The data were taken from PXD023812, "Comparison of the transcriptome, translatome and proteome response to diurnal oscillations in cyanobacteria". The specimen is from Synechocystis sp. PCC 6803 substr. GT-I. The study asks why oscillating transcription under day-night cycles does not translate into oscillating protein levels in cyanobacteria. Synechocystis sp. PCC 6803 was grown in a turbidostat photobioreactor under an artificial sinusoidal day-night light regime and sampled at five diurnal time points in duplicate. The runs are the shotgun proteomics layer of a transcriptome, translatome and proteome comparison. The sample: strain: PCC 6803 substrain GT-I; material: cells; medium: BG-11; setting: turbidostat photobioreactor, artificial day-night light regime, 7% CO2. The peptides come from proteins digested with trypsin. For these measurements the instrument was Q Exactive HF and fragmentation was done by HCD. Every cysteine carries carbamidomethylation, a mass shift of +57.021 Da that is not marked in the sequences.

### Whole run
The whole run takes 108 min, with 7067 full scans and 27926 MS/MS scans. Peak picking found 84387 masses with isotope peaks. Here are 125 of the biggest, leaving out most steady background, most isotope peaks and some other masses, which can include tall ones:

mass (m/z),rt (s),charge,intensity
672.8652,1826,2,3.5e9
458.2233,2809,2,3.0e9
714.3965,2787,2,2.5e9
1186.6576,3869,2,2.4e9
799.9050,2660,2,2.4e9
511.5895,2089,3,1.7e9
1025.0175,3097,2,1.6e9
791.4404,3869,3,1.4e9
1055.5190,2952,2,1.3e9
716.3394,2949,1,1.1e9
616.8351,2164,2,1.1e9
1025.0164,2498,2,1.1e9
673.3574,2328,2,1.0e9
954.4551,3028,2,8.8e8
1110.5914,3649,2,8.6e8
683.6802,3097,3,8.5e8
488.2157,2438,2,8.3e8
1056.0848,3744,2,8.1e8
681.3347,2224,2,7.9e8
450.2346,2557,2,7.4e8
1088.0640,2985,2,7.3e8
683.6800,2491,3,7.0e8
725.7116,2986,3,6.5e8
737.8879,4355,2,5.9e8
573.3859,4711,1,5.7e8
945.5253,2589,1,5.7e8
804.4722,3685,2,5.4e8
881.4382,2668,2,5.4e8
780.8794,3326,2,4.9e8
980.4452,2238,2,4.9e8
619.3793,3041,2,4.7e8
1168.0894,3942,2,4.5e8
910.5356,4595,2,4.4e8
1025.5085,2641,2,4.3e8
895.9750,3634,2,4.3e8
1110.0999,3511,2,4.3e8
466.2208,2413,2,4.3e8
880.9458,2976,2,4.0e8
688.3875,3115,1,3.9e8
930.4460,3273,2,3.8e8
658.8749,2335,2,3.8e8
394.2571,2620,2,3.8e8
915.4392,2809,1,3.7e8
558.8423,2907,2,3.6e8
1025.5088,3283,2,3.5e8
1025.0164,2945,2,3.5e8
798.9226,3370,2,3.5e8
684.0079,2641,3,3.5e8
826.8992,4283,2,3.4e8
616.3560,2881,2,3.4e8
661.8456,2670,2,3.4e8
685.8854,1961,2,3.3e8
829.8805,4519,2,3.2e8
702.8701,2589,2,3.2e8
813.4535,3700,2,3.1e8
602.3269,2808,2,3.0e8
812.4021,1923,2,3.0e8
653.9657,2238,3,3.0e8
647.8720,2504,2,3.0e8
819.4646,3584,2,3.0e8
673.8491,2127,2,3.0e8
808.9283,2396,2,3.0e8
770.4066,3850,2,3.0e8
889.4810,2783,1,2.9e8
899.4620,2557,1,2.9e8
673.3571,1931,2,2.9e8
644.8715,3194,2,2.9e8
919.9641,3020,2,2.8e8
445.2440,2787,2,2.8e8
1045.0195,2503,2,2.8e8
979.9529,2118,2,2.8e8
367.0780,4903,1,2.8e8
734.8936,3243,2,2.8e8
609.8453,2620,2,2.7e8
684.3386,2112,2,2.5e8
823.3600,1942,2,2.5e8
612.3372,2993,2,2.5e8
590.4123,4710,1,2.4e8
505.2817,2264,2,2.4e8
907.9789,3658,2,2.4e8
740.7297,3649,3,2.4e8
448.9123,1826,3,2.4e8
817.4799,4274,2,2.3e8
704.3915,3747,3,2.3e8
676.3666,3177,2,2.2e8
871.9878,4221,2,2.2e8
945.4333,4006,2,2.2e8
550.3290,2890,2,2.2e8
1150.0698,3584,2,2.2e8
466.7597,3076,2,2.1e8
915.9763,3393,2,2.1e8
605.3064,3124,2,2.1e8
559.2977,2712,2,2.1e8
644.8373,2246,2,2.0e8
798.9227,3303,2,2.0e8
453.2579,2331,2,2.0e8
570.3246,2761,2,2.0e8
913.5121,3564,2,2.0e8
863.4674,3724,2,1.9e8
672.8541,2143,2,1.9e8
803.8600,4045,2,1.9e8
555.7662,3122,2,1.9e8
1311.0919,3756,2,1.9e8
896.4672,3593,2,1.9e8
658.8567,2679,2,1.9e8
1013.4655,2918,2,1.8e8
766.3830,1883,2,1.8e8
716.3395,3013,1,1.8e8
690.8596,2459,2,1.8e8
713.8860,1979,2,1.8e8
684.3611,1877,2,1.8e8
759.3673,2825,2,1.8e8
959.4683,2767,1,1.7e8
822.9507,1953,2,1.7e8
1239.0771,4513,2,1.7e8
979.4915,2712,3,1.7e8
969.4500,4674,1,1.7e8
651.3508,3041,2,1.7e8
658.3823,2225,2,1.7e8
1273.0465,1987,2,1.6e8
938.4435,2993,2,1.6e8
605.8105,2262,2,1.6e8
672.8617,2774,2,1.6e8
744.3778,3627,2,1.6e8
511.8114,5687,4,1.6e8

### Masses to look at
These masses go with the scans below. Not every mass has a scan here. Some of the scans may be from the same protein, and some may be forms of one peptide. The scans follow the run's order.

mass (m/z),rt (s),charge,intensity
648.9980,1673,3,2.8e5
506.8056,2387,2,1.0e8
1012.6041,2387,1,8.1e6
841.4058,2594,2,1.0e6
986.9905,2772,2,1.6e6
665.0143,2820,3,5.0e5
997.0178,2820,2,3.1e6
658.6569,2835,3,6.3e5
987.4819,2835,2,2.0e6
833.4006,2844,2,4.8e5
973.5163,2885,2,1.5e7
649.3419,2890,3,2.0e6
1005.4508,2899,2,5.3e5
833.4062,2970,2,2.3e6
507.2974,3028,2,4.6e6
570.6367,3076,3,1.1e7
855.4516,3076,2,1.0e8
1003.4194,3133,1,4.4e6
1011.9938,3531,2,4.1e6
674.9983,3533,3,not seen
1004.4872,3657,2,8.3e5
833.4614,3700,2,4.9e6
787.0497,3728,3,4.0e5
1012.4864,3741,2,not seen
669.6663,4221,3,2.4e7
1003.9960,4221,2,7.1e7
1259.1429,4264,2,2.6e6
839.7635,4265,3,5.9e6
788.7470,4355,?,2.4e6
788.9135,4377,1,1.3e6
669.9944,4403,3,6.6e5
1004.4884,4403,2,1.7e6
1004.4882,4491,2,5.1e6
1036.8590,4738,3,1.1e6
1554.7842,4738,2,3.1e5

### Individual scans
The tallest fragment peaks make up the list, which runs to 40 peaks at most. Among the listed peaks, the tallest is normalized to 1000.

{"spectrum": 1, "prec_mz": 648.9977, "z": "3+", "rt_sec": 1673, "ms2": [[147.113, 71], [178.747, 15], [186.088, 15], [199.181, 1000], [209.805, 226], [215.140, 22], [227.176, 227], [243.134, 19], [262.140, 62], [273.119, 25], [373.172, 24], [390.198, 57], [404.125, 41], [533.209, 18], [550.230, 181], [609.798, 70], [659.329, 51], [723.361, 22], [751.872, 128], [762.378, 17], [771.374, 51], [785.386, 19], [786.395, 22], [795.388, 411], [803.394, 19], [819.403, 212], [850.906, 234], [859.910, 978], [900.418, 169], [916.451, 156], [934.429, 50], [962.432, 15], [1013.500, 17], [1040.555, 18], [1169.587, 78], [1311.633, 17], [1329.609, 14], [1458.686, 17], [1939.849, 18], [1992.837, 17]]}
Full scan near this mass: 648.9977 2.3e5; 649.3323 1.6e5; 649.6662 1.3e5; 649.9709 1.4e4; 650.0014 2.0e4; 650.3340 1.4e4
Top hit: LIESGQVQRN[+0.9840]GLVCQDK (confidence 99%)
From: Uncharacterized RNA pseudouridine synthase slr1629 (slr1629, P74346)
Annotation: y1+ (147.113); int. GQ (186.088); a2+ (199.181); int. IE-CO (215.140); b2+ (227.176); int. IE (243.134); y2+ (262.140); int. SGQ (273.119); y3-NH3+ (373.172); y3+ (390.198); int. CQD (404.125); y4+ (550.230); y10++ (609.798); y11++ (659.329); y12++ (723.361); y13++ (751.872); y6+ (762.378); y14++ (795.388); y7+ (819.403); y15-H2O++ (850.906); y15++ (859.910); y16++ (916.451); y8+ (934.429)

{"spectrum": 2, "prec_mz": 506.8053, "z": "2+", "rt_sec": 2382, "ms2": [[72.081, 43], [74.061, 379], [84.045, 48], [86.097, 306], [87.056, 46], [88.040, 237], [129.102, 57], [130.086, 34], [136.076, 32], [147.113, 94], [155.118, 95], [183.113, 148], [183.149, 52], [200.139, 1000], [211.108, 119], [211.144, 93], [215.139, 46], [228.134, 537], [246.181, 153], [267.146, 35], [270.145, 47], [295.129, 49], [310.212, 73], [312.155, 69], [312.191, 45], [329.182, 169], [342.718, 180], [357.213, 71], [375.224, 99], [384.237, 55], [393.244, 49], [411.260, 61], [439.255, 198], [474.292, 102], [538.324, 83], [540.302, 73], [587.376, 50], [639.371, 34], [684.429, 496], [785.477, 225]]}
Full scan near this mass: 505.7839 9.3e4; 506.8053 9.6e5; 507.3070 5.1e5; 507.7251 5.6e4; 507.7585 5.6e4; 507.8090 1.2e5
Top hit: NLTPLVEVK (confidence 99%)
From: Small ribosomal subunit protein uS7 (rpsG, P74229)
Annotation: immonium V (72.081); immonium T (74.061); immonium E-H2O (84.045); immonium L/I (86.097); a1+ (87.056); y1-H2O+ (129.102); y1-NH3+ (130.086); y1+ (147.113); int. PL-CO (183.149); a2+ (200.139); b2-NH3+ (211.108); int. PL (211.144); int. LT (215.139); b2+ (228.134); y2+ (246.181); int. PLV (310.212); b3-NH3+ (312.155); int. LTP (312.191); b3+ (329.182); y6++ (342.718); y3-H2O+ (357.213); y3+ (375.224); y7-H2O++ (384.237); y7++ (393.244); int. TPLV (411.260); int. PLVE (439.255); y4+ (474.292); int. PLVEV (538.324); y5+ (587.376); y6+ (684.429); y7+ (785.477)

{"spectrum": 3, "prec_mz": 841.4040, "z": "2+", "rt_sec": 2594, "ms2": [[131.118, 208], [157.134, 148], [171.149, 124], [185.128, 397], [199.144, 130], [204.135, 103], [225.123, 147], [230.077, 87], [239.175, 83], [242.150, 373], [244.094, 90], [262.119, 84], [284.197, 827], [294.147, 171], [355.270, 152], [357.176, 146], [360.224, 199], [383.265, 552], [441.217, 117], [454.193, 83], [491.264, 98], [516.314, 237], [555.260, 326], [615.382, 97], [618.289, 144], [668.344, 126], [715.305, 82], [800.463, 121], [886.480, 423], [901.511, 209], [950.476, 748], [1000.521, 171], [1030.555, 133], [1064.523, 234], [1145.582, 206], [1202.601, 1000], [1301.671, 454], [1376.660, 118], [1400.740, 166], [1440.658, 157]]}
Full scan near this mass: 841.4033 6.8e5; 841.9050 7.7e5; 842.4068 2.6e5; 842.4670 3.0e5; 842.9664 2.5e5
Top hit: LQDNFNPNAINFM[+15.9949]K (confidence 99%)
From: Probable glycogen synthase 2 (glgA2, P72623)
Annotation: b2-NH3+ (225.123); b2+ (242.150); y2+ (294.147); b3+ (357.176); y3+ (441.217); b4-NH3+ (454.193); y4-CH4SO+ (491.264); y4+ (555.260); b5+ (618.289); y5+ (668.344); b6-NH3+ (715.305); y8-CH4SO+ (886.480); y8+ (950.476); y9-CH4SO+ (1000.521); y9+ (1064.523); y12-CH4SO+ (1376.660); y12+ (1440.658)

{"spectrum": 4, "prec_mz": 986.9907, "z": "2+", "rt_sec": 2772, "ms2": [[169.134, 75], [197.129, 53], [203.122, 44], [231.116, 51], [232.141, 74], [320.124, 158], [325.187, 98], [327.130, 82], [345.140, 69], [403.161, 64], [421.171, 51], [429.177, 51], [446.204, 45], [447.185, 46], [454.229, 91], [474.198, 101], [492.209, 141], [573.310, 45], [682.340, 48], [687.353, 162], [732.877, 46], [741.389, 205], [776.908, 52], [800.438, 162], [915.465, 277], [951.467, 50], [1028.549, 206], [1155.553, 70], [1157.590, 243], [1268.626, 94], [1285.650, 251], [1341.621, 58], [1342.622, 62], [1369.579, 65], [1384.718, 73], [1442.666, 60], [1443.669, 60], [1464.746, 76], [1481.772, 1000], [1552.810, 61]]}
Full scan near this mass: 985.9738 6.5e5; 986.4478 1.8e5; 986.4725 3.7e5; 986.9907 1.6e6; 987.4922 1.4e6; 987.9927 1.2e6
Top hit: FGDTAPVQEIDINNNLGR (confidence 99%)
From: General secretion pathway protein D (gspD, P74189)
Annotation: int. PV-CO (169.134); int. PV (197.129); y2+ (232.141); b3+ (320.124); int. PVQ (325.187); int. GDTA (345.140); b4-H2O+ (403.161); b4+ (421.171); int. PVQE (454.229); b5-H2O+ (474.198); b5+ (492.209); y5+ (573.310); int. PVQEID (682.340); y6+ (687.353); y13-NH3++ (732.877); y13++ (741.389); y14++ (776.908); y7+ (800.438); y8+ (915.465); y9+ (1028.549); y10+ (1157.590); b12-H2O+ (1268.626); y11+ (1285.650); y12+ (1384.718); y13-NH3+ (1464.746); y13+ (1481.772); y14+ (1552.810)

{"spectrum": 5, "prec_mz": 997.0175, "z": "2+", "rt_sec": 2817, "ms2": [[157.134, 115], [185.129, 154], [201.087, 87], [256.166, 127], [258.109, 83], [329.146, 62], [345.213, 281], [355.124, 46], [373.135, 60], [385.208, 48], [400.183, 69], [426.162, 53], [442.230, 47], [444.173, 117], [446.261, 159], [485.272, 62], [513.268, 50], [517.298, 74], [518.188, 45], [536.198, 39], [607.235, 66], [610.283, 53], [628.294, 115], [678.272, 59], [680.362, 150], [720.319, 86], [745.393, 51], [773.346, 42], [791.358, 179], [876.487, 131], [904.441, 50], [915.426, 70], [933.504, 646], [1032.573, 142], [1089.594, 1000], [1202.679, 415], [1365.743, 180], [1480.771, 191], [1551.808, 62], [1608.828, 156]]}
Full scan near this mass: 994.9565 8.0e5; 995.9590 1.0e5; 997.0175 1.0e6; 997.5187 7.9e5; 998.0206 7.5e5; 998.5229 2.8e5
Top hit: AIAEGADYIGVGPVYATPTK (confidence 99%)
From: Thiamine-phosphate synthase (thiE, P72965)
Annotation: a2+ (157.134); b2+ (185.129); int. AE (201.087); b3+ (256.166); int. AEG (258.109); int. AEGA (329.146); y3+ (345.213); int. EGAD (373.135); b4+ (385.208); b5+ (442.230); y4+ (446.261); a6+ (485.272); b6+ (513.268); y5+ (517.298); b7-H2O+ (610.283); b7+ (628.294); y6+ (680.362); b8-H2O+ (773.346); b8+ (791.358); y8+ (876.487); b9+ (904.441); y9+ (933.504); y10+ (1032.573); y11+ (1089.594); y12+ (1202.679); y13+ (1365.743); y14+ (1480.771); y15+ (1551.808); y16+ (1608.828)

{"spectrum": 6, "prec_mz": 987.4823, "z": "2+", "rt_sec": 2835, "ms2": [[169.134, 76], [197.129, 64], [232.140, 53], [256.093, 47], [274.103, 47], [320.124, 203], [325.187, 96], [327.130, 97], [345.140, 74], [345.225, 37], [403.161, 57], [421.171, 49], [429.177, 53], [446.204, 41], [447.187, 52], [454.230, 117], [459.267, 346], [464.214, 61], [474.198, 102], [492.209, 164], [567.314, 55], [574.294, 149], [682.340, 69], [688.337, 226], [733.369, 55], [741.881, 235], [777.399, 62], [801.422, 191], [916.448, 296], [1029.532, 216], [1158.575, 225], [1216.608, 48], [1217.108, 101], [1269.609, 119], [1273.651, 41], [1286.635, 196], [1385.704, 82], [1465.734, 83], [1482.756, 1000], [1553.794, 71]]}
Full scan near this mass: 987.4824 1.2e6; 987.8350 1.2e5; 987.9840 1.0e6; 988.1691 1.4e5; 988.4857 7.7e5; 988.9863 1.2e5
Compared with scan 4, this peptide measures about 0.98 Da heavier. Recurring here: that scan's b3+, b4+, b5+ and y2+. Shifted by that mass: scan 4's y5+ to 574.294, y7+ to 801.422, y8+ to 916.448, y9+ to 1029.532, y10+ to 1158.575.
Top hit: FGDTAPVQEIDINN[+0.9840]NLGR (confidence 95%)
From: General secretion pathway protein D (gspD, P74189)
Annotation: int. PV-CO (169.134); int. PV (197.129); y2+ (232.140); int. GDT-H2O (256.093); int. GDT (274.103); b3+ (320.124); int. PVQ (325.187); int. GDTA (345.140); y3+ (345.225); b4-H2O+ (403.161); b4+ (421.171); int. PVQE (454.230); y4+ (459.267); a5+ (464.214); b5-H2O+ (474.198); b5+ (492.209); int. PVQEI (567.314); y5+ (574.294); int. PVQEID (682.340); b7+ (688.337); y13-NH3++ (733.369); y13++ (741.881); y14++ (777.399); y7+ (801.422); y8+ (916.448); y9+ (1029.532); y10+ (1158.575); b12-NH3+ (1269.609); b12+ (1286.635); y12+ (1385.704); y13-NH3+ (1465.734); y13+ (1482.756); y14+ (1553.794)

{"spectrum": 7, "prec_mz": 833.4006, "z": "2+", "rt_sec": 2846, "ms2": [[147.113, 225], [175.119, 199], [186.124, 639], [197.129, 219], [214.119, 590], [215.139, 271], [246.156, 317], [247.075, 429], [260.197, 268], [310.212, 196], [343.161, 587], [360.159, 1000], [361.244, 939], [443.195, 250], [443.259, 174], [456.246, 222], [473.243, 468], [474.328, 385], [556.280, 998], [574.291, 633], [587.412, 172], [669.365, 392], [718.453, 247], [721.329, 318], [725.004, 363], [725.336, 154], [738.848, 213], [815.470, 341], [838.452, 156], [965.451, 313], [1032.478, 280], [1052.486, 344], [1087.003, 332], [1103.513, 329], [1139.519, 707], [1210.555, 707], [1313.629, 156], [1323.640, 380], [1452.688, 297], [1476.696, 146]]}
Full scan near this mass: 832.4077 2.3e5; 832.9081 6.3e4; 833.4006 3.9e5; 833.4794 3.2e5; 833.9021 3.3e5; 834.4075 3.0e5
Top hit: NVELASSMITQMDAR (confidence 99%)
From: General secretion pathway protein D (gspD, P74189)
Annotation: y1+ (175.119); a2+ (186.124); b2+ (214.119); y2+ (246.156); b3+ (343.161); b4+ (456.246); y6+ (721.329); y8+ (965.451); y9+ (1052.486); y10+ (1139.519); y11+ (1210.555); y12+ (1323.640); y13+ (1452.688)

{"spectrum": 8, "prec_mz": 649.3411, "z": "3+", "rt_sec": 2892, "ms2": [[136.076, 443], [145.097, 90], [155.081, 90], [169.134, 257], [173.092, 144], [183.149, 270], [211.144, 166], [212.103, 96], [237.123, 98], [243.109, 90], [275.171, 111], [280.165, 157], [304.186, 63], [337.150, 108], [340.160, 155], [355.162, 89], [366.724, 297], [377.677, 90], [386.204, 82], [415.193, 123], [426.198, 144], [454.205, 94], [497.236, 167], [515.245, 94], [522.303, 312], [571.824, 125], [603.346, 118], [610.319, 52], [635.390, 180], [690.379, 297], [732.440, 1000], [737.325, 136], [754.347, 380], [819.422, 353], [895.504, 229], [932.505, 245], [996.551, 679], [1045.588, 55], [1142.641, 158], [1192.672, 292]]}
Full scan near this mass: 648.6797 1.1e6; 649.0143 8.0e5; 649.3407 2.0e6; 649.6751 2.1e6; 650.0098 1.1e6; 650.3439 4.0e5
Top hit: ATQNPNQPVTYPIFTVR (confidence 99%)
From: Cytochrome b559 subunit beta (psbF, P09191)
Annotation: immonium Y (136.076); a2+ (145.097); b2-H2O+ (155.081); b2+ (173.092); int. PI-CO (183.149); int. PI (211.144); int. NP (212.103); int. QN (243.109); int. QNP (340.160); y6++ (366.724); b4+ (415.193); int. QNPN (454.205); y4+ (522.303); y5+ (635.390); y6+ (732.440); b7-NH3+ (737.325); b7+ (754.347); y7+ (895.504); y8+ (996.551); y10+ (1192.672)

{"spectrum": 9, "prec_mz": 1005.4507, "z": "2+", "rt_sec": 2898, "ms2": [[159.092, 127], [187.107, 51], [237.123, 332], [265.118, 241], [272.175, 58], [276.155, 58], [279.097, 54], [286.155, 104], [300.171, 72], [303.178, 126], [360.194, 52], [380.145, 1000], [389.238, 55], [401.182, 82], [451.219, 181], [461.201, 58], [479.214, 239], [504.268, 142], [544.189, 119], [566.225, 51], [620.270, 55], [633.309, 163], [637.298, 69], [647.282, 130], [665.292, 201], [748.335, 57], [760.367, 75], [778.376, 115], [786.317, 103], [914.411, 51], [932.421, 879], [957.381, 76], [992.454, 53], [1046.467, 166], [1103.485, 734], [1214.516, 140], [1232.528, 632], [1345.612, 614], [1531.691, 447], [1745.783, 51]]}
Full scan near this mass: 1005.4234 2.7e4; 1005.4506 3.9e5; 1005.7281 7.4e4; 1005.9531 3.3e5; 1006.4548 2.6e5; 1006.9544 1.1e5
Top hit: TYDVWLEGNPSDEDLEK (confidence 99%)
From: Uncharacterized RNA pseudouridine synthase slr0361 (slr0361, Q55578)
Annotation: immonium W (159.092); a2+ (237.123); b2+ (265.118); int. WL-CO (272.175); y2+ (276.155); int. YD (279.097); int. VW (286.155); int. WL (300.171); b3+ (380.145); y3+ (389.238); int. DVW (401.182); a4+ (451.219); b4-H2O+ (461.201); b4+ (479.214); y4+ (504.268); int. PSDED (544.189); y5+ (633.309); a5+ (637.298); b5-H2O+ (647.282); b5+ (665.292); y6+ (748.335); b6-H2O+ (760.367); b6+ (778.376); y8-H2O+ (914.411); y8+ (932.421); y9+ (1046.467); y10+ (1103.485); y11-H2O+ (1214.516); y11+ (1232.528); y12+ (1345.612); y13+ (1531.691); y15+ (1745.783)

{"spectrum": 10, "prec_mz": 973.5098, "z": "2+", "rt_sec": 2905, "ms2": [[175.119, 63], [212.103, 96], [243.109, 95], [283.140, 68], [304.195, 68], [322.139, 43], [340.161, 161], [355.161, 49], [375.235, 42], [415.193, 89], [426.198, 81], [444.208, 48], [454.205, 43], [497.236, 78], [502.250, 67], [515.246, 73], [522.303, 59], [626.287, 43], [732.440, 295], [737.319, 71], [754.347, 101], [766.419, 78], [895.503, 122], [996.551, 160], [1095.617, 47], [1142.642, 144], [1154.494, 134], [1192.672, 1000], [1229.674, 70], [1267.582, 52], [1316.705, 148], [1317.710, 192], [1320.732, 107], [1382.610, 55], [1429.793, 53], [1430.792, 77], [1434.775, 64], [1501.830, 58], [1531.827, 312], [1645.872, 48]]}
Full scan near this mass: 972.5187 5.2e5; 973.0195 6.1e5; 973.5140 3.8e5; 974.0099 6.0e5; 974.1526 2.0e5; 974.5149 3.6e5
The same neutral mass as scan 8, in a different charge state and at about the same time. Recurring here: that scan's b4+, b7+, y4+, y6+, y7+, y8+ and y10+.
Top hit: ATQNPNQPVTYPIFTVR (confidence 99%)
From: Cytochrome b559 subunit beta (psbF, P09191)
Annotation: y1+ (175.119); int. NP (212.103); int. QN (243.109); b3-H2O+ (283.140); int. QNP (340.161); y3+ (375.235); b4+ (415.193); int. QNPN (454.205); y4+ (522.303); b6+ (626.287); y6+ (732.440); b7-NH3+ (737.319); b7+ (754.347); y13++ (766.419); y7+ (895.503); y8+ (996.551); y9+ (1095.617); y10+ (1192.672); y11+ (1320.732); y12+ (1434.775); y13+ (1531.827); y14+ (1645.872)

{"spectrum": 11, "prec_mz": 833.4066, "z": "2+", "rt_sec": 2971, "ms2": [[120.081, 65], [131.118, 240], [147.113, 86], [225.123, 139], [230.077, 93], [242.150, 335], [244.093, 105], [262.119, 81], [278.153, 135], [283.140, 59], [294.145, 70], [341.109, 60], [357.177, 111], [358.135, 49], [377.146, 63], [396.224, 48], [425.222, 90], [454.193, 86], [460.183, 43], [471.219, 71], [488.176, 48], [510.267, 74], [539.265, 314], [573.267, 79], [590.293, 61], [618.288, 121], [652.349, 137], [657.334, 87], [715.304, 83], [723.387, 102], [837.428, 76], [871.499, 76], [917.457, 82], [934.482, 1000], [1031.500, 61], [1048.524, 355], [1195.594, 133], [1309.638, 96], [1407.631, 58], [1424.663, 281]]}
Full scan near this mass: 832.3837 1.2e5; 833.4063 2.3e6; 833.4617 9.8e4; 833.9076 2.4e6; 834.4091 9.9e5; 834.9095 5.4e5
Relative to scan 3, this peptide measures about 15.99 Da lighter. Recurring here: scan 3's b2+, b3+ and b5+. Shifted by that mass: scan 3's y2+ to 278.153, y3+ to 425.222, y4+ to 539.265, y5+ to 652.349, y8+ to 934.482.
Top hit: LQDNFNPNAINFMK (confidence 99%)
From: Probable glycogen synthase 2 (glgA2, P72623)
Annotation: immonium F (120.081); y1+ (147.113); b2-NH3+ (225.123); int. DN (230.077); b2+ (242.150); int. QD (244.093); int. NF (262.119); y2+ (278.153); int. PNA (283.140); b3+ (357.177); int. QDN (358.135); int. DNF (377.146); int. PNAI (396.224); y3+ (425.222); b4-NH3+ (454.193); b4+ (471.219); int. PNAIN (510.267); y4+ (539.265); a5+ (590.293); b5+ (618.288); y5+ (652.349); int. PNAINF (657.334); b6-NH3+ (715.304); y6+ (723.387); y7+ (837.428); y8-NH3+ (917.457); y8+ (934.482); y9-NH3+ (1031.500); y9+ (1048.524); y10+ (1195.594); y11+ (1309.638); y12-NH3+ (1407.631); y12+ (1424.663)

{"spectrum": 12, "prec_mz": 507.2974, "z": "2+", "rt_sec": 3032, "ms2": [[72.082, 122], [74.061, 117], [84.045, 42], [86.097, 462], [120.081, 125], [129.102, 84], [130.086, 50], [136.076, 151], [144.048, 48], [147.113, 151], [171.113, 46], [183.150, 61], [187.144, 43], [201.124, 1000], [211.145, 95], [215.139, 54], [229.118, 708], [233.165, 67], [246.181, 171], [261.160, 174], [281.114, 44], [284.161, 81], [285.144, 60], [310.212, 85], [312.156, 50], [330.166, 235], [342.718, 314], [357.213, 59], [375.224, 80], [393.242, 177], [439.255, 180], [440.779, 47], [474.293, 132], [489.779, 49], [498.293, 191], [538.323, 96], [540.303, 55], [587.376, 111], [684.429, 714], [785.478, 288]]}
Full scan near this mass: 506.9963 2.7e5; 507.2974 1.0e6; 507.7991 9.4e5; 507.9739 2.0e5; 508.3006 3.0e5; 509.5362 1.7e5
Compared with scan 2, the neutral mass is about 0.98 Da heavier. The peaks in common include that scan's y2+, y3+, y4+, y5+, y6+, y6++, y7+ and y7++. Shifted by that mass: that scan's b2+ to 229.118, b3+ to 330.166.
Top hit: N[+0.9840]LTPLVEVK (confidence 98%)
From: Small ribosomal subunit protein uS7 (rpsG, P74229)
Annotation: immonium V (72.082); immonium T (74.061); immonium E-H2O (84.045); immonium L/I (86.097); y1-H2O+ (129.102); y1-NH3+ (130.086); y1+ (147.113); int. PL-CO (183.150); int. LT-CO (187.144); a2+ (201.124); int. PL (211.145); int. LT (215.139); b2+ (229.118); y2+ (246.181); int. PLV (310.212); b3-H2O+ (312.156); b3+ (330.166); y6++ (342.718); y3-H2O+ (357.213); y3+ (375.224); y7++ (393.242); int. PLVE (439.255); y8-H2O++ (440.779); y4+ (474.293); parent-H2O++ (498.293); int. PLVEV (538.323); b5+ (540.303); y5+ (587.376); y6+ (684.429); y7+ (785.478)

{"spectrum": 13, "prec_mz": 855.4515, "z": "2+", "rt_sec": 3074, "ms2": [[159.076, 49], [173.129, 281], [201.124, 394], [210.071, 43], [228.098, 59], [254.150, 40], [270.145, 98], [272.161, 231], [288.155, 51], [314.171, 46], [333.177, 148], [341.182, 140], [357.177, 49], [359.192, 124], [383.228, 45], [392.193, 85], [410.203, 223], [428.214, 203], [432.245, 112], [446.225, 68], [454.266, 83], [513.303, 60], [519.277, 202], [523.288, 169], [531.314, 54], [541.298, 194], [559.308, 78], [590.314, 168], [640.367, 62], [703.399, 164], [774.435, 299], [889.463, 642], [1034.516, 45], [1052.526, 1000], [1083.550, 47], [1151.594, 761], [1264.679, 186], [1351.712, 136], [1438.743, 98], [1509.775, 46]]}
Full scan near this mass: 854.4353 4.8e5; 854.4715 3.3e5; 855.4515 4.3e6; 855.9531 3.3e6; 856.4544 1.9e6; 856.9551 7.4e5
Top hit: SLASSIVYN[+0.9840]ALASVGEK (confidence 99%)
From: Small ribosomal subunit protein uS7 (rpsG, P74229)
Annotation: int. AS (159.076); a2+ (173.129); b2+ (201.124); b3-H2O+ (254.150); int. SSI-H2O (270.145); b3+ (272.161); int. SSI (288.155); y3+ (333.177); b4-H2O+ (341.182); b4+ (359.192); b5-H2O+ (428.214); y4+ (432.245); b5+ (446.225); y5+ (519.277); a6+ (531.314); b6-H2O+ (541.298); b6+ (559.308); y6+ (590.314); b7-H2O+ (640.367); y7+ (703.399); y8+ (774.435); y9+ (889.463); y10-H2O+ (1034.516); y10+ (1052.526); y11+ (1151.594); y12+ (1264.679); y13+ (1351.712); y14+ (1438.743); y15+ (1509.775)

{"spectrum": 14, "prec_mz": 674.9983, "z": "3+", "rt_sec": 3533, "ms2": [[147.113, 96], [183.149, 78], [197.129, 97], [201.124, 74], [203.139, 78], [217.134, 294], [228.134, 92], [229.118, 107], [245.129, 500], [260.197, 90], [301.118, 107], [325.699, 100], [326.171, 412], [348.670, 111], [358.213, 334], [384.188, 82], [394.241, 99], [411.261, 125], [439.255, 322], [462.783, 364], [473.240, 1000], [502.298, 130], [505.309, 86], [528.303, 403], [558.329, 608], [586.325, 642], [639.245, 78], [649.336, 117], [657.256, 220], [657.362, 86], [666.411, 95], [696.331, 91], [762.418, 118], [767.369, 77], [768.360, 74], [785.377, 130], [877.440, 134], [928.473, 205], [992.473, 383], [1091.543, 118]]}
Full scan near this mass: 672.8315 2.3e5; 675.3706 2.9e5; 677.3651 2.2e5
Top hit: INADQATAFVDDLM[+15.9949]NQIK (confidence 99%)
From: Slr0058 protein (slr0058, Q55149)
Annotation: y1+ (147.113); b2+ (228.134); y2+ (260.197); y4+ (502.298); y5+ (649.336); b7-H2O+ (696.331); y6+ (762.418); b8-H2O+ (767.369); b8+ (785.377); y7+ (877.440); y8-CH4SO+ (928.473); y8+ (992.473); y9+ (1091.543)

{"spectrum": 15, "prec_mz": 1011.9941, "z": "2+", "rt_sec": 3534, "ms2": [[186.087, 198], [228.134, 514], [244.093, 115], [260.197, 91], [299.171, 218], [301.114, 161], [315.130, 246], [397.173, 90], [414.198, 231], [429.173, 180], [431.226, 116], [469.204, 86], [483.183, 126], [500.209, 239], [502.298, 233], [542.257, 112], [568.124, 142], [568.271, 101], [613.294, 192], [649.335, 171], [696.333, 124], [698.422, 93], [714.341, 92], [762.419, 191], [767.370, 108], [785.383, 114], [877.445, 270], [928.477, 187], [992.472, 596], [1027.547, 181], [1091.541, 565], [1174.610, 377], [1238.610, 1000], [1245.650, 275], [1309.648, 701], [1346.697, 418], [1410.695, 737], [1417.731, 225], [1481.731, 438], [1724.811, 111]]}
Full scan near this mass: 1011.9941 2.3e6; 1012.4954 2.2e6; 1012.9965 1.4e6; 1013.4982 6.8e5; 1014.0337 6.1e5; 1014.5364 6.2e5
The same neutral mass as scan 14, in a different charge state and at about the same time. Shared peaks include scan 14's b8+, y2+, y4+, y5+, y6+, y7+, y8+ and y9+.
Top hit: INADQATAFVDDLM[+15.9949]NQIK (confidence 99%)
From: Slr0058 protein (slr0058, Q55149)
Annotation: int. NA (186.087); b2+ (228.134); int. DQ (244.093); y2+ (260.197); b3+ (299.171); int. NAD (301.114); int. ADQ (315.130); b4-NH3+ (397.173); b4+ (414.198); int. NADQ (429.173); y4+ (502.298); b5+ (542.257); b6+ (613.294); y5+ (649.335); b7-H2O+ (696.333); y6-CH4SO+ (698.422); b7+ (714.341); y6+ (762.419); b8-H2O+ (767.370); b8+ (785.383); y7+ (877.445); y8-CH4SO+ (928.477); y8+ (992.472); y9-CH4SO+ (1027.547); y9+ (1091.541); y10-CH4SO+ (1174.610); y10+ (1238.610); y11-CH4SO+ (1245.650); y11+ (1309.648); y12-CH4SO+ (1346.697); y12+ (1410.695); y13-CH4SO+ (1417.731); y13+ (1481.731); y15+ (1724.811)

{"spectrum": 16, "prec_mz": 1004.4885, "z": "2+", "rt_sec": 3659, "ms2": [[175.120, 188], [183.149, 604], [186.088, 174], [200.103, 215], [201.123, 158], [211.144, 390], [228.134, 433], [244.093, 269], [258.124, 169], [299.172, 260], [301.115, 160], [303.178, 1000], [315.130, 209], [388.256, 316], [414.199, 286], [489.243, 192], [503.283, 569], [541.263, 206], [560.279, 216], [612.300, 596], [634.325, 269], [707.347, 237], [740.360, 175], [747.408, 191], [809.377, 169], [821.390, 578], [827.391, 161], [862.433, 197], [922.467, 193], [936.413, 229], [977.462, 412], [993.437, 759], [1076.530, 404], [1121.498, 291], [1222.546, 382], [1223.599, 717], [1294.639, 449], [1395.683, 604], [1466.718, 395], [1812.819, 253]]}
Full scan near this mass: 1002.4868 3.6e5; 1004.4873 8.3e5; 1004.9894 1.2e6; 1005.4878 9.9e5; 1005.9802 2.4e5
Against scan 14, the neutral mass is about 15.01 Da lighter. The peaks in common include that scan's b2+. Moved by the same mass: that scan's y5+ to 634.325, y6+ to 747.408, y7+ to 862.433, y8+ to 977.462, y9+ to 1076.530.
Top hit: INADQATAFVDDLMN[+0.9840]QIK (confidence 98%)
From: Slr0058 protein (slr0058, Q55149)
Annotation: int. NA (186.088); int. QA (200.103); b2+ (228.134); int. DQ (244.093); b3+ (299.172); int. NAD (301.115); int. ADQ (315.130); y3+ (388.256); b4+ (414.199); y4+ (503.283); y10++ (612.300); y5+ (634.325); y6+ (747.408); y7+ (862.433); y8+ (977.462); y9+ (1076.530); y10+ (1223.599); y11+ (1294.639); y12+ (1395.683); y13+ (1466.718)

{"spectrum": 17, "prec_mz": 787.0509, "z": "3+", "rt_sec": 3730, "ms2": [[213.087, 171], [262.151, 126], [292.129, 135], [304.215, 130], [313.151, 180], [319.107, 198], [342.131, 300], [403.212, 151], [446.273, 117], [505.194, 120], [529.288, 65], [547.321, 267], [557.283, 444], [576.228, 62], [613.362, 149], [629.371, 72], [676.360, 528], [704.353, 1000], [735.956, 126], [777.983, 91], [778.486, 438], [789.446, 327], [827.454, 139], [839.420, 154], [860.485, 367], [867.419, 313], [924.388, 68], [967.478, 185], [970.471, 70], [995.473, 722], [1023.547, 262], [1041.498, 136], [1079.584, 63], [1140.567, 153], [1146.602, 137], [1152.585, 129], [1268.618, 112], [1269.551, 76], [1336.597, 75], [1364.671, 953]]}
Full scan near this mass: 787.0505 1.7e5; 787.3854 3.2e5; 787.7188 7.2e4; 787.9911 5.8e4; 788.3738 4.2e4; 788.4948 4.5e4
Top hit: RN[-17.0265]GFVFYQPDEYALETALSR (confidence 70%)
From: Probable glycogen synthase 2 (glgA2, P72623), if the peptide is right
Annotation: int. PD (213.087); y2+ (262.151); int. YQ (292.129); int. PDE (342.131); y4+ (446.273); int. PDEY (505.194); a5+ (529.288); y5+ (547.321); b5+ (557.283); int. PDEYA (576.228); y6+ (676.360); b6+ (704.353); y7+ (789.446); a7+ (839.420); y8+ (860.485); b7+ (867.419); a8+ (967.478); b8+ (995.473); y9+ (1023.547); y10+ (1152.585); b11+ (1336.597); y12+ (1364.671)

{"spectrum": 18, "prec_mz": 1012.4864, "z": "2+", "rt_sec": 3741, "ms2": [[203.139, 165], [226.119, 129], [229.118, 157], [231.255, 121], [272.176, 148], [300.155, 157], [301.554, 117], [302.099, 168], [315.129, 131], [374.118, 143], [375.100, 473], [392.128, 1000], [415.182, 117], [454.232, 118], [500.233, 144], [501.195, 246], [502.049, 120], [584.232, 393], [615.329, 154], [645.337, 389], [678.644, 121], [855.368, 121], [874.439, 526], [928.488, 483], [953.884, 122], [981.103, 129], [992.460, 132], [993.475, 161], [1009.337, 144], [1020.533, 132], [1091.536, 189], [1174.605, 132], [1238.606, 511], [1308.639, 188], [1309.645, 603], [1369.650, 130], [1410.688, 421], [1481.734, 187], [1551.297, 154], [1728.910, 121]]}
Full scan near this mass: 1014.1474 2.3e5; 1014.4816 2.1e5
Compared with scan 15, this peptide measures about 0.98 Da heavier. Recurring here: that scan's y9+, y10+, y11+, y12+ and y13+. Shifted by that mass: scan 15's b2+ to 229.118, b3+ to 300.155, b4+ to 415.182.
Top hit: IN[+0.9840]ADQATAFVDDLM[+15.9949]NQIK (confidence 98%)
From: Slr0058 protein (slr0058, Q55149)
Annotation: b2+ (229.118); b3+ (300.155); int. N[+0.9840]AD (302.099); int. ADQ (315.129); b4+ (415.182); y9+ (1091.536); y10-CH4SO+ (1174.605); y10+ (1238.606); y11+ (1309.645); y12+ (1410.688); y13+ (1481.734)

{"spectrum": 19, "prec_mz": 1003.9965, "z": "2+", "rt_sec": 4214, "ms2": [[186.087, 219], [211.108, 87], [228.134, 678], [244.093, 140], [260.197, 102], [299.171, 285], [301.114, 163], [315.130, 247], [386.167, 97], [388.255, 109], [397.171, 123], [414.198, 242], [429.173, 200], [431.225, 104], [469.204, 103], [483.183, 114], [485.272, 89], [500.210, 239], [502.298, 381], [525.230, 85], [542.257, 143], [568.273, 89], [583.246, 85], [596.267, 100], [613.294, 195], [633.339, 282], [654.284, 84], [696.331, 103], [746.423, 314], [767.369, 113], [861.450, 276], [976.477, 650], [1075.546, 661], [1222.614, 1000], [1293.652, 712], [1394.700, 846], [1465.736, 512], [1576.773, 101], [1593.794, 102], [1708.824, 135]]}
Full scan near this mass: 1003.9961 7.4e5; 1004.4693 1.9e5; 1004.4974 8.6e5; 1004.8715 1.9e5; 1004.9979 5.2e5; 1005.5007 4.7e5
Relative to scan 16, this peptide measures about 0.98 Da lighter. Shared peaks include that scan's b2+, b3+, b4+ and y3+. Shifted by that mass: scan 16's y4+ to 502.298, y5+ to 633.339, y6+ to 746.423, y7+ to 861.450, y8+ to 976.477.
Top hit: INADQATAFVDDLMNQIK (confidence 99%)
From: Slr0058 protein (slr0058, Q55149)
Annotation: int. NA (186.087); b2-NH3+ (211.108); b2+ (228.134); int. DQ (244.093); y2+ (260.197); b3+ (299.171); int. NAD (301.114); int. ADQ (315.130); int. ADQA (386.167); y3+ (388.255); b4-NH3+ (397.171); b4+ (414.198); int. NADQ (429.173); y4-NH3+ (485.272); y4+ (502.298); b5-NH3+ (525.230); b5+ (542.257); b6-NH3+ (596.267); b6+ (613.294); y5+ (633.339); b7-H2O+ (696.331); y6+ (746.423); b8-H2O+ (767.369); y7+ (861.450); y8+ (976.477); y9+ (1075.546); y10+ (1222.614); y11+ (1293.652); y12+ (1394.700); y13+ (1465.736); y14-NH3+ (1576.773); y14+ (1593.794); y15+ (1708.824)

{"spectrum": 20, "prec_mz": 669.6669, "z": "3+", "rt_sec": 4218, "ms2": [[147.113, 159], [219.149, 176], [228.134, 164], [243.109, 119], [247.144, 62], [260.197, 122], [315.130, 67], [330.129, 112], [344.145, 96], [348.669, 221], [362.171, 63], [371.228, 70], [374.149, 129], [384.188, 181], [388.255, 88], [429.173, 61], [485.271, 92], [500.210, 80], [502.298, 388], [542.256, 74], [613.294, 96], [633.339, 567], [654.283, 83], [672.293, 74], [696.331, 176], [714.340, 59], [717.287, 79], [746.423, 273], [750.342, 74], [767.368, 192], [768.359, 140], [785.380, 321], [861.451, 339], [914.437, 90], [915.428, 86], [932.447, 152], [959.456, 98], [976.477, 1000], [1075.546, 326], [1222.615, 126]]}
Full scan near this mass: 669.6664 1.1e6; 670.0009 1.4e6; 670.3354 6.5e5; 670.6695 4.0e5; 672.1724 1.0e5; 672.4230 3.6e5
Same neutral mass as scan 19, at another charge and at about the same time. Shared peaks include scan 19's y3+, y4+, y5+, y6+, y7+, y8+, y9+ and y10+.
Top hit: INADQATAFVDDLMNQIK (confidence 99%)
From: Slr0058 protein (slr0058, Q55149)
Annotation: y1+ (147.113); int. FV-CO (219.149); b2+ (228.134); int. NQ (243.109); int. FV (247.144); y2+ (260.197); int. ADQ (315.130); int. VDD (330.129); int. DDL (344.145); int. FVD (362.171); y3-NH3+ (371.228); int. MNQ (374.149); y3+ (388.255); int. NADQ (429.173); y4-NH3+ (485.271); y4+ (502.298); b5+ (542.256); b6+ (613.294); y5+ (633.339); b7-H2O+ (696.331); b7+ (714.340); y6+ (746.423); b8-H2O+ (767.368); b8-NH3+ (768.359); b8+ (785.380); y7+ (861.451); b9-H2O+ (914.437); b9-NH3+ (915.428); b9+ (932.447); y8-NH3+ (959.456); y8+ (976.477); y9+ (1075.546); y10+ (1222.615)

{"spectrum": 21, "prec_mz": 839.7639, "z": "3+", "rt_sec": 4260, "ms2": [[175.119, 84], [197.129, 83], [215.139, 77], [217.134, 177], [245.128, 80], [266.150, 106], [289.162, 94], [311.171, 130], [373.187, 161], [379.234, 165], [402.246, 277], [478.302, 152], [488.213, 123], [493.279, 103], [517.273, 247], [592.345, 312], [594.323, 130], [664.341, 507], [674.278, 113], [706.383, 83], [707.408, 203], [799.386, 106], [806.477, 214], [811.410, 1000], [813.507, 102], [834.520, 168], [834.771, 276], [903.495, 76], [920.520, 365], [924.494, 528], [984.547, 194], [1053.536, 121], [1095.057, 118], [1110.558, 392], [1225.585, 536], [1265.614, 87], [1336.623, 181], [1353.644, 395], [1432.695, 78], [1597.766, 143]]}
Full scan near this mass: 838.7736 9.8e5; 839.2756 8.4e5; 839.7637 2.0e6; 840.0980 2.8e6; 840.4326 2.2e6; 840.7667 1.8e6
Top hit: ITNPPAIVNPFQDGEIFFDLNR (confidence 99%)
From: General secretion pathway protein D (gspD, P74189)
Annotation: y1+ (175.119); b2-H2O+ (197.129); b2+ (215.139); int. PF-CO (217.134); int. PF (245.128); int. PPA (266.150); y2+ (289.162); b3-H2O+ (311.171); int. PFQ (373.187); int. PPAI (379.234); y3+ (402.246); int. PPAIV (478.302); int. PFQD (488.213); y4+ (517.273); int. PPAIVN (592.345); b6+ (594.323); y5+ (664.341); int. PFQDGE (674.278); b7+ (707.408); y13++ (799.386); b8+ (806.477); y6+ (811.410); b9-NH3+ (903.495); b9+ (920.520); y7+ (924.494); y8+ (1053.536); y19++ (1095.057); y9+ (1110.558); y10+ (1225.585); y11-NH3+ (1336.623); y11+ (1353.644); y13+ (1597.766)

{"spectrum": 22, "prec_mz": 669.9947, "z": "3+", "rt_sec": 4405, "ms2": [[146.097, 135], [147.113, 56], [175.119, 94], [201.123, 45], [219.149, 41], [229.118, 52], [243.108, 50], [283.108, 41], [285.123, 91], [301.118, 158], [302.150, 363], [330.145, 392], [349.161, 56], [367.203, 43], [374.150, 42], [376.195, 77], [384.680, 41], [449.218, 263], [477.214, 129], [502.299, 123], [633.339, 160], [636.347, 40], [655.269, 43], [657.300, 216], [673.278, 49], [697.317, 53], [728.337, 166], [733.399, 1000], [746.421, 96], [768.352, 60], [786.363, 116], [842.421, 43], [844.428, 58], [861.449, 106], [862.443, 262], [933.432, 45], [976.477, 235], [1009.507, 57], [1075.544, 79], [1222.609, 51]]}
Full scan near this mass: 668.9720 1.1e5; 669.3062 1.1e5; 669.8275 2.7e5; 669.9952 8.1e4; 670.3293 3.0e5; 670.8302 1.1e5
Relative to scan 20, this peptide measures about 0.98 Da heavier. Recurring here: scan 20's y1+, y4+, y5+, y6+, y7+, y8+, y9+ and y10+. Shifted by that mass: that scan's b2+ to 229.118, b8+ to 786.363, b9+ to 933.432.
Top hit: IN[+0.9840]ADQATAFVDDLMNQIK (confidence 95%)
From: Slr0058 protein (slr0058, Q55149)
Annotation: y1+ (147.113); a2+ (201.123); b2+ (229.118); int. MNQ (374.150); y4+ (502.299); y5+ (633.339); b7-H2O+ (697.317); y6+ (746.421); b8-H2O+ (768.352); b8+ (786.363); y7-NH3+ (844.428); y7+ (861.449); b9+ (933.432); y8+ (976.477); y9+ (1075.544); y10+ (1222.609)

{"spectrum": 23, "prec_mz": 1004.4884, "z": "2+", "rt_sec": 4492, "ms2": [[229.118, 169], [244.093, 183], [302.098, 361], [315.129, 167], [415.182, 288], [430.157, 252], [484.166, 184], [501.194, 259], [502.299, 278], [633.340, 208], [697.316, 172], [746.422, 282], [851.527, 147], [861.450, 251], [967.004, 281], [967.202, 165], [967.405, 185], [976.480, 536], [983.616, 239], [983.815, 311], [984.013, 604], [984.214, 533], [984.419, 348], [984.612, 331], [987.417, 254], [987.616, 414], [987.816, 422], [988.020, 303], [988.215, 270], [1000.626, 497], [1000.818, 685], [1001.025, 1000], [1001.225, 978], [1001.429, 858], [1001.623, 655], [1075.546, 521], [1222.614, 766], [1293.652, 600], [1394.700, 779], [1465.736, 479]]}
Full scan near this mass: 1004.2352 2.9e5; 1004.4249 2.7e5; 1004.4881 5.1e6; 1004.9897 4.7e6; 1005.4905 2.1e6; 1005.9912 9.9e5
Same neutral mass as scan 22, at another charge. Recurring here: scan 22's b2+, y4+, y5+, y6+, y7+, y8+, y9+ and y10+.
Top hit: IN[+0.9840]ADQATAFVDDLMNQIK (confidence 98%)
From: Slr0058 protein (slr0058, Q55149)
Annotation: b2+ (229.118); int. N[+0.9840]AD (302.098); int. ADQ (315.129); b4+ (415.182); int. N[+0.9840]ADQ (430.157); y4+ (502.299); y5+ (633.340); b7-H2O+ (697.316); y6+ (746.422); y7+ (861.450); y8+ (976.480); y9+ (1075.546); y10+ (1222.614); y11+ (1293.652); y12+ (1394.700); y13+ (1465.736)

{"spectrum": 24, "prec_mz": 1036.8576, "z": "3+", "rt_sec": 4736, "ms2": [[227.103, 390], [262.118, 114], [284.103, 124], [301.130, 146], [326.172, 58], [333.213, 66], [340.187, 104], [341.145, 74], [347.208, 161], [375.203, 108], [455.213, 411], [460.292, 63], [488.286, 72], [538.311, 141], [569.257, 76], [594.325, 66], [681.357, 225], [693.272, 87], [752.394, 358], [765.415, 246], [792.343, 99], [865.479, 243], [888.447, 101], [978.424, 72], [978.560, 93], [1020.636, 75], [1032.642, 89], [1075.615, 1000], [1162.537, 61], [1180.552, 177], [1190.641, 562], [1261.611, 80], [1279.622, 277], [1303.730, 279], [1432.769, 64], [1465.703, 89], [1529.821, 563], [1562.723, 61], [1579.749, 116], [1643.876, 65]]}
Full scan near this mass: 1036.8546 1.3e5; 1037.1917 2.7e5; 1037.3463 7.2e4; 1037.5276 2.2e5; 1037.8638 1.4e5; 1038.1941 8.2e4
Top hit: FGGILN[+0.9840]GLDYEVWNPEIDPLLASNFSVK (confidence 90%)
From: Probable glycogen synthase 2 (glgA2, P72623)
Annotation: int. PE (227.103); b3+ (262.118); int. WN (301.130); int. IDP (326.172); y3+ (333.213); int. PEI (340.187); int. NPE (341.145); a4+ (347.208); b4+ (375.203); int. PEID (455.213); a5+ (460.292); b5+ (488.286); y10++ (538.311); y5+ (594.325); y6+ (681.357); y7+ (752.394); y14++ (765.415); y8+ (865.479); b9+ (888.447); y9+ (978.560); y10+ (1075.615); b11-H2O+ (1162.537); b11+ (1180.552); y11+ (1190.641); b12-H2O+ (1261.611); b12+ (1279.622); y12+ (1303.730); y13+ (1432.769); b13+ (1465.703); y14+ (1529.821); b14-NH3+ (1562.723); b14+ (1579.749); y15+ (1643.876)

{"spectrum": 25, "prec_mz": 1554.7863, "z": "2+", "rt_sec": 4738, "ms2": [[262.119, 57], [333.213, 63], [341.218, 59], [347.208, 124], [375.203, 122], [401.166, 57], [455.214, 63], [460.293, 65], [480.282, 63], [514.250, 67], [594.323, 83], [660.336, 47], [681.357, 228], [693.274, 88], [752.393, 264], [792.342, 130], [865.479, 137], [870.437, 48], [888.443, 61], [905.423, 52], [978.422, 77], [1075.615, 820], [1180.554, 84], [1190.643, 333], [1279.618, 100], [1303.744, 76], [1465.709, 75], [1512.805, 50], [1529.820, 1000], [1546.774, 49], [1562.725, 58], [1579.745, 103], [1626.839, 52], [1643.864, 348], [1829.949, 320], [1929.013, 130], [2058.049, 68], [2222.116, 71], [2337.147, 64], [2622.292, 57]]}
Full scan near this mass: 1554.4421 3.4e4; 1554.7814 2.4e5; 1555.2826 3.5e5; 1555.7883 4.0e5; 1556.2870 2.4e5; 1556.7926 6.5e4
Same neutral mass as scan 24, in a different charge state and at about the same time. Shared peaks include that scan's y5+, y6+, y7+, y8+, y10+, y11+, y14+ and y15+.
Top hit: FGGILN[+0.9840]GLDYEVWNPEIDPLLASNFSVK (confidence 95%)
From: Probable glycogen synthase 2 (glgA2, P72623)
Annotation: b3+ (262.119); y3+ (333.213); int. GGIL (341.218); a4+ (347.208); b4+ (375.203); int. N[+0.9840]GLD (401.166); int. PEID (455.214); y4+ (480.282); y5+ (594.323); b7+ (660.336); y6+ (681.357); y7+ (752.393); y8+ (865.479); b9-H2O+ (870.437); b9+ (888.443); y10+ (1075.615); b11+ (1180.554); y11+ (1190.643); b12+ (1279.618); b13+ (1465.709); y14-NH3+ (1512.805); y14+ (1529.820); b14-NH3+ (1562.725); b14+ (1579.745); y15-NH3+ (1626.839); y15+ (1643.864); y16+ (1829.949); y17+ (1929.013); y18+ (2058.049)

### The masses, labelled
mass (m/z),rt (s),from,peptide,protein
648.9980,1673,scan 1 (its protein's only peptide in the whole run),LIESGQVQRN[+0.9840]GLVCQDK,slr1629 (rests on one peptide)
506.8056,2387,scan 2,NLTPLVEVK,rpsG
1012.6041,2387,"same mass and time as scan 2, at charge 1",NLTPLVEVK,rpsG
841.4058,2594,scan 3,LQDNFNPNAINFM[+15.9949]K,glgA2
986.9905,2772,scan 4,FGDTAPVQEIDINNNLGR,gspD
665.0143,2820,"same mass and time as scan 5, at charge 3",AIAEGADYIGVGPVYATPTK,thiE
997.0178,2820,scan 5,AIAEGADYIGVGPVYATPTK,thiE
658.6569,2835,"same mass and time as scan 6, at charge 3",FGDTAPVQEIDINN[+0.9840]NLGR,gspD
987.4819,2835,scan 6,FGDTAPVQEIDINN[+0.9840]NLGR,gspD
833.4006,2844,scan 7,NVELASSMITQMDAR,gspD
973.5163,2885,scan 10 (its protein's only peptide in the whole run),ATQNPNQPVTYPIFTVR,psbF (rests on one peptide)
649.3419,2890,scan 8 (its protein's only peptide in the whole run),ATQNPNQPVTYPIFTVR,psbF (rests on one peptide)
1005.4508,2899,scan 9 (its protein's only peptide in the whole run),TYDVWLEGNPSDEDLEK,slr0361 (rests on one peptide)
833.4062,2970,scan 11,LQDNFNPNAINFMK,glgA2
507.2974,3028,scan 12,N[+0.9840]LTPLVEVK,rpsG
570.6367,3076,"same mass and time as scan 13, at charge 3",SLASSIVYN[+0.9840]ALASVGEK,rpsG
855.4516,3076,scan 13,SLASSIVYN[+0.9840]ALASVGEK,rpsG
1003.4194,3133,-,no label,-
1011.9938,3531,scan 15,INADQATAFVDDLM[+15.9949]NQIK,Slr0058 protein (Q55149)
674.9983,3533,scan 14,INADQATAFVDDLM[+15.9949]NQIK,Slr0058 protein (Q55149)
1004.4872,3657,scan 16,INADQATAFVDDLMN[+0.9840]QIK,Slr0058 protein (Q55149)
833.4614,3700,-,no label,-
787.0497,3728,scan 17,RN[-17.0265]GFVFYQPDEYALETALSR (uncertain),"glgA2, if the peptide is right"
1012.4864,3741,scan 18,IN[+0.9840]ADQATAFVDDLM[+15.9949]NQIK,Slr0058 protein (Q55149)
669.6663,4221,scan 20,INADQATAFVDDLMNQIK,Slr0058 protein (Q55149)
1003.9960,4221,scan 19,INADQATAFVDDLMNQIK,Slr0058 protein (Q55149)
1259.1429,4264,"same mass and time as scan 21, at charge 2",ITNPPAIVNPFQDGEIFFDLNR,gspD
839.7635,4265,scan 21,ITNPPAIVNPFQDGEIFFDLNR,gspD
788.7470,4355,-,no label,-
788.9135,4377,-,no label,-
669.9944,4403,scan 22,IN[+0.9840]ADQATAFVDDLMNQIK,Slr0058 protein (Q55149)
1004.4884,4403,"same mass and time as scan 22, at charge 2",IN[+0.9840]ADQATAFVDDLMNQIK,Slr0058 protein (Q55149)
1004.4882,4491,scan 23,IN[+0.9840]ADQATAFVDDLMNQIK,Slr0058 protein (Q55149)
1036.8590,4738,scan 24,FGGILN[+0.9840]GLDYEVWNPEIDPLLASNFSVK,glgA2
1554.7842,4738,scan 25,FGGILN[+0.9840]GLDYEVWNPEIDPLLASNFSVK,glgA2

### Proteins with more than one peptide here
- Scans 2, 12 and 13: 2 peptides of Small ribosomal subunit protein uS7 (rpsG, P74229). These scans cover residues 37-53 and 68-76 of its 156 residues.
- Scans 3, 11, 24 and 25: 2 peptides of Probable glycogen synthase 2 (glgA2, P72623). These scans cover residues 196-209 and 249-276 of its 491 residues. Scan 17 may belong here too.
- Scans 4, 6, 7 and 21: 3 peptides of General secretion pathway protein D (gspD, P74189). These scans cover residues 408-422 and 467-506 of its 785 residues.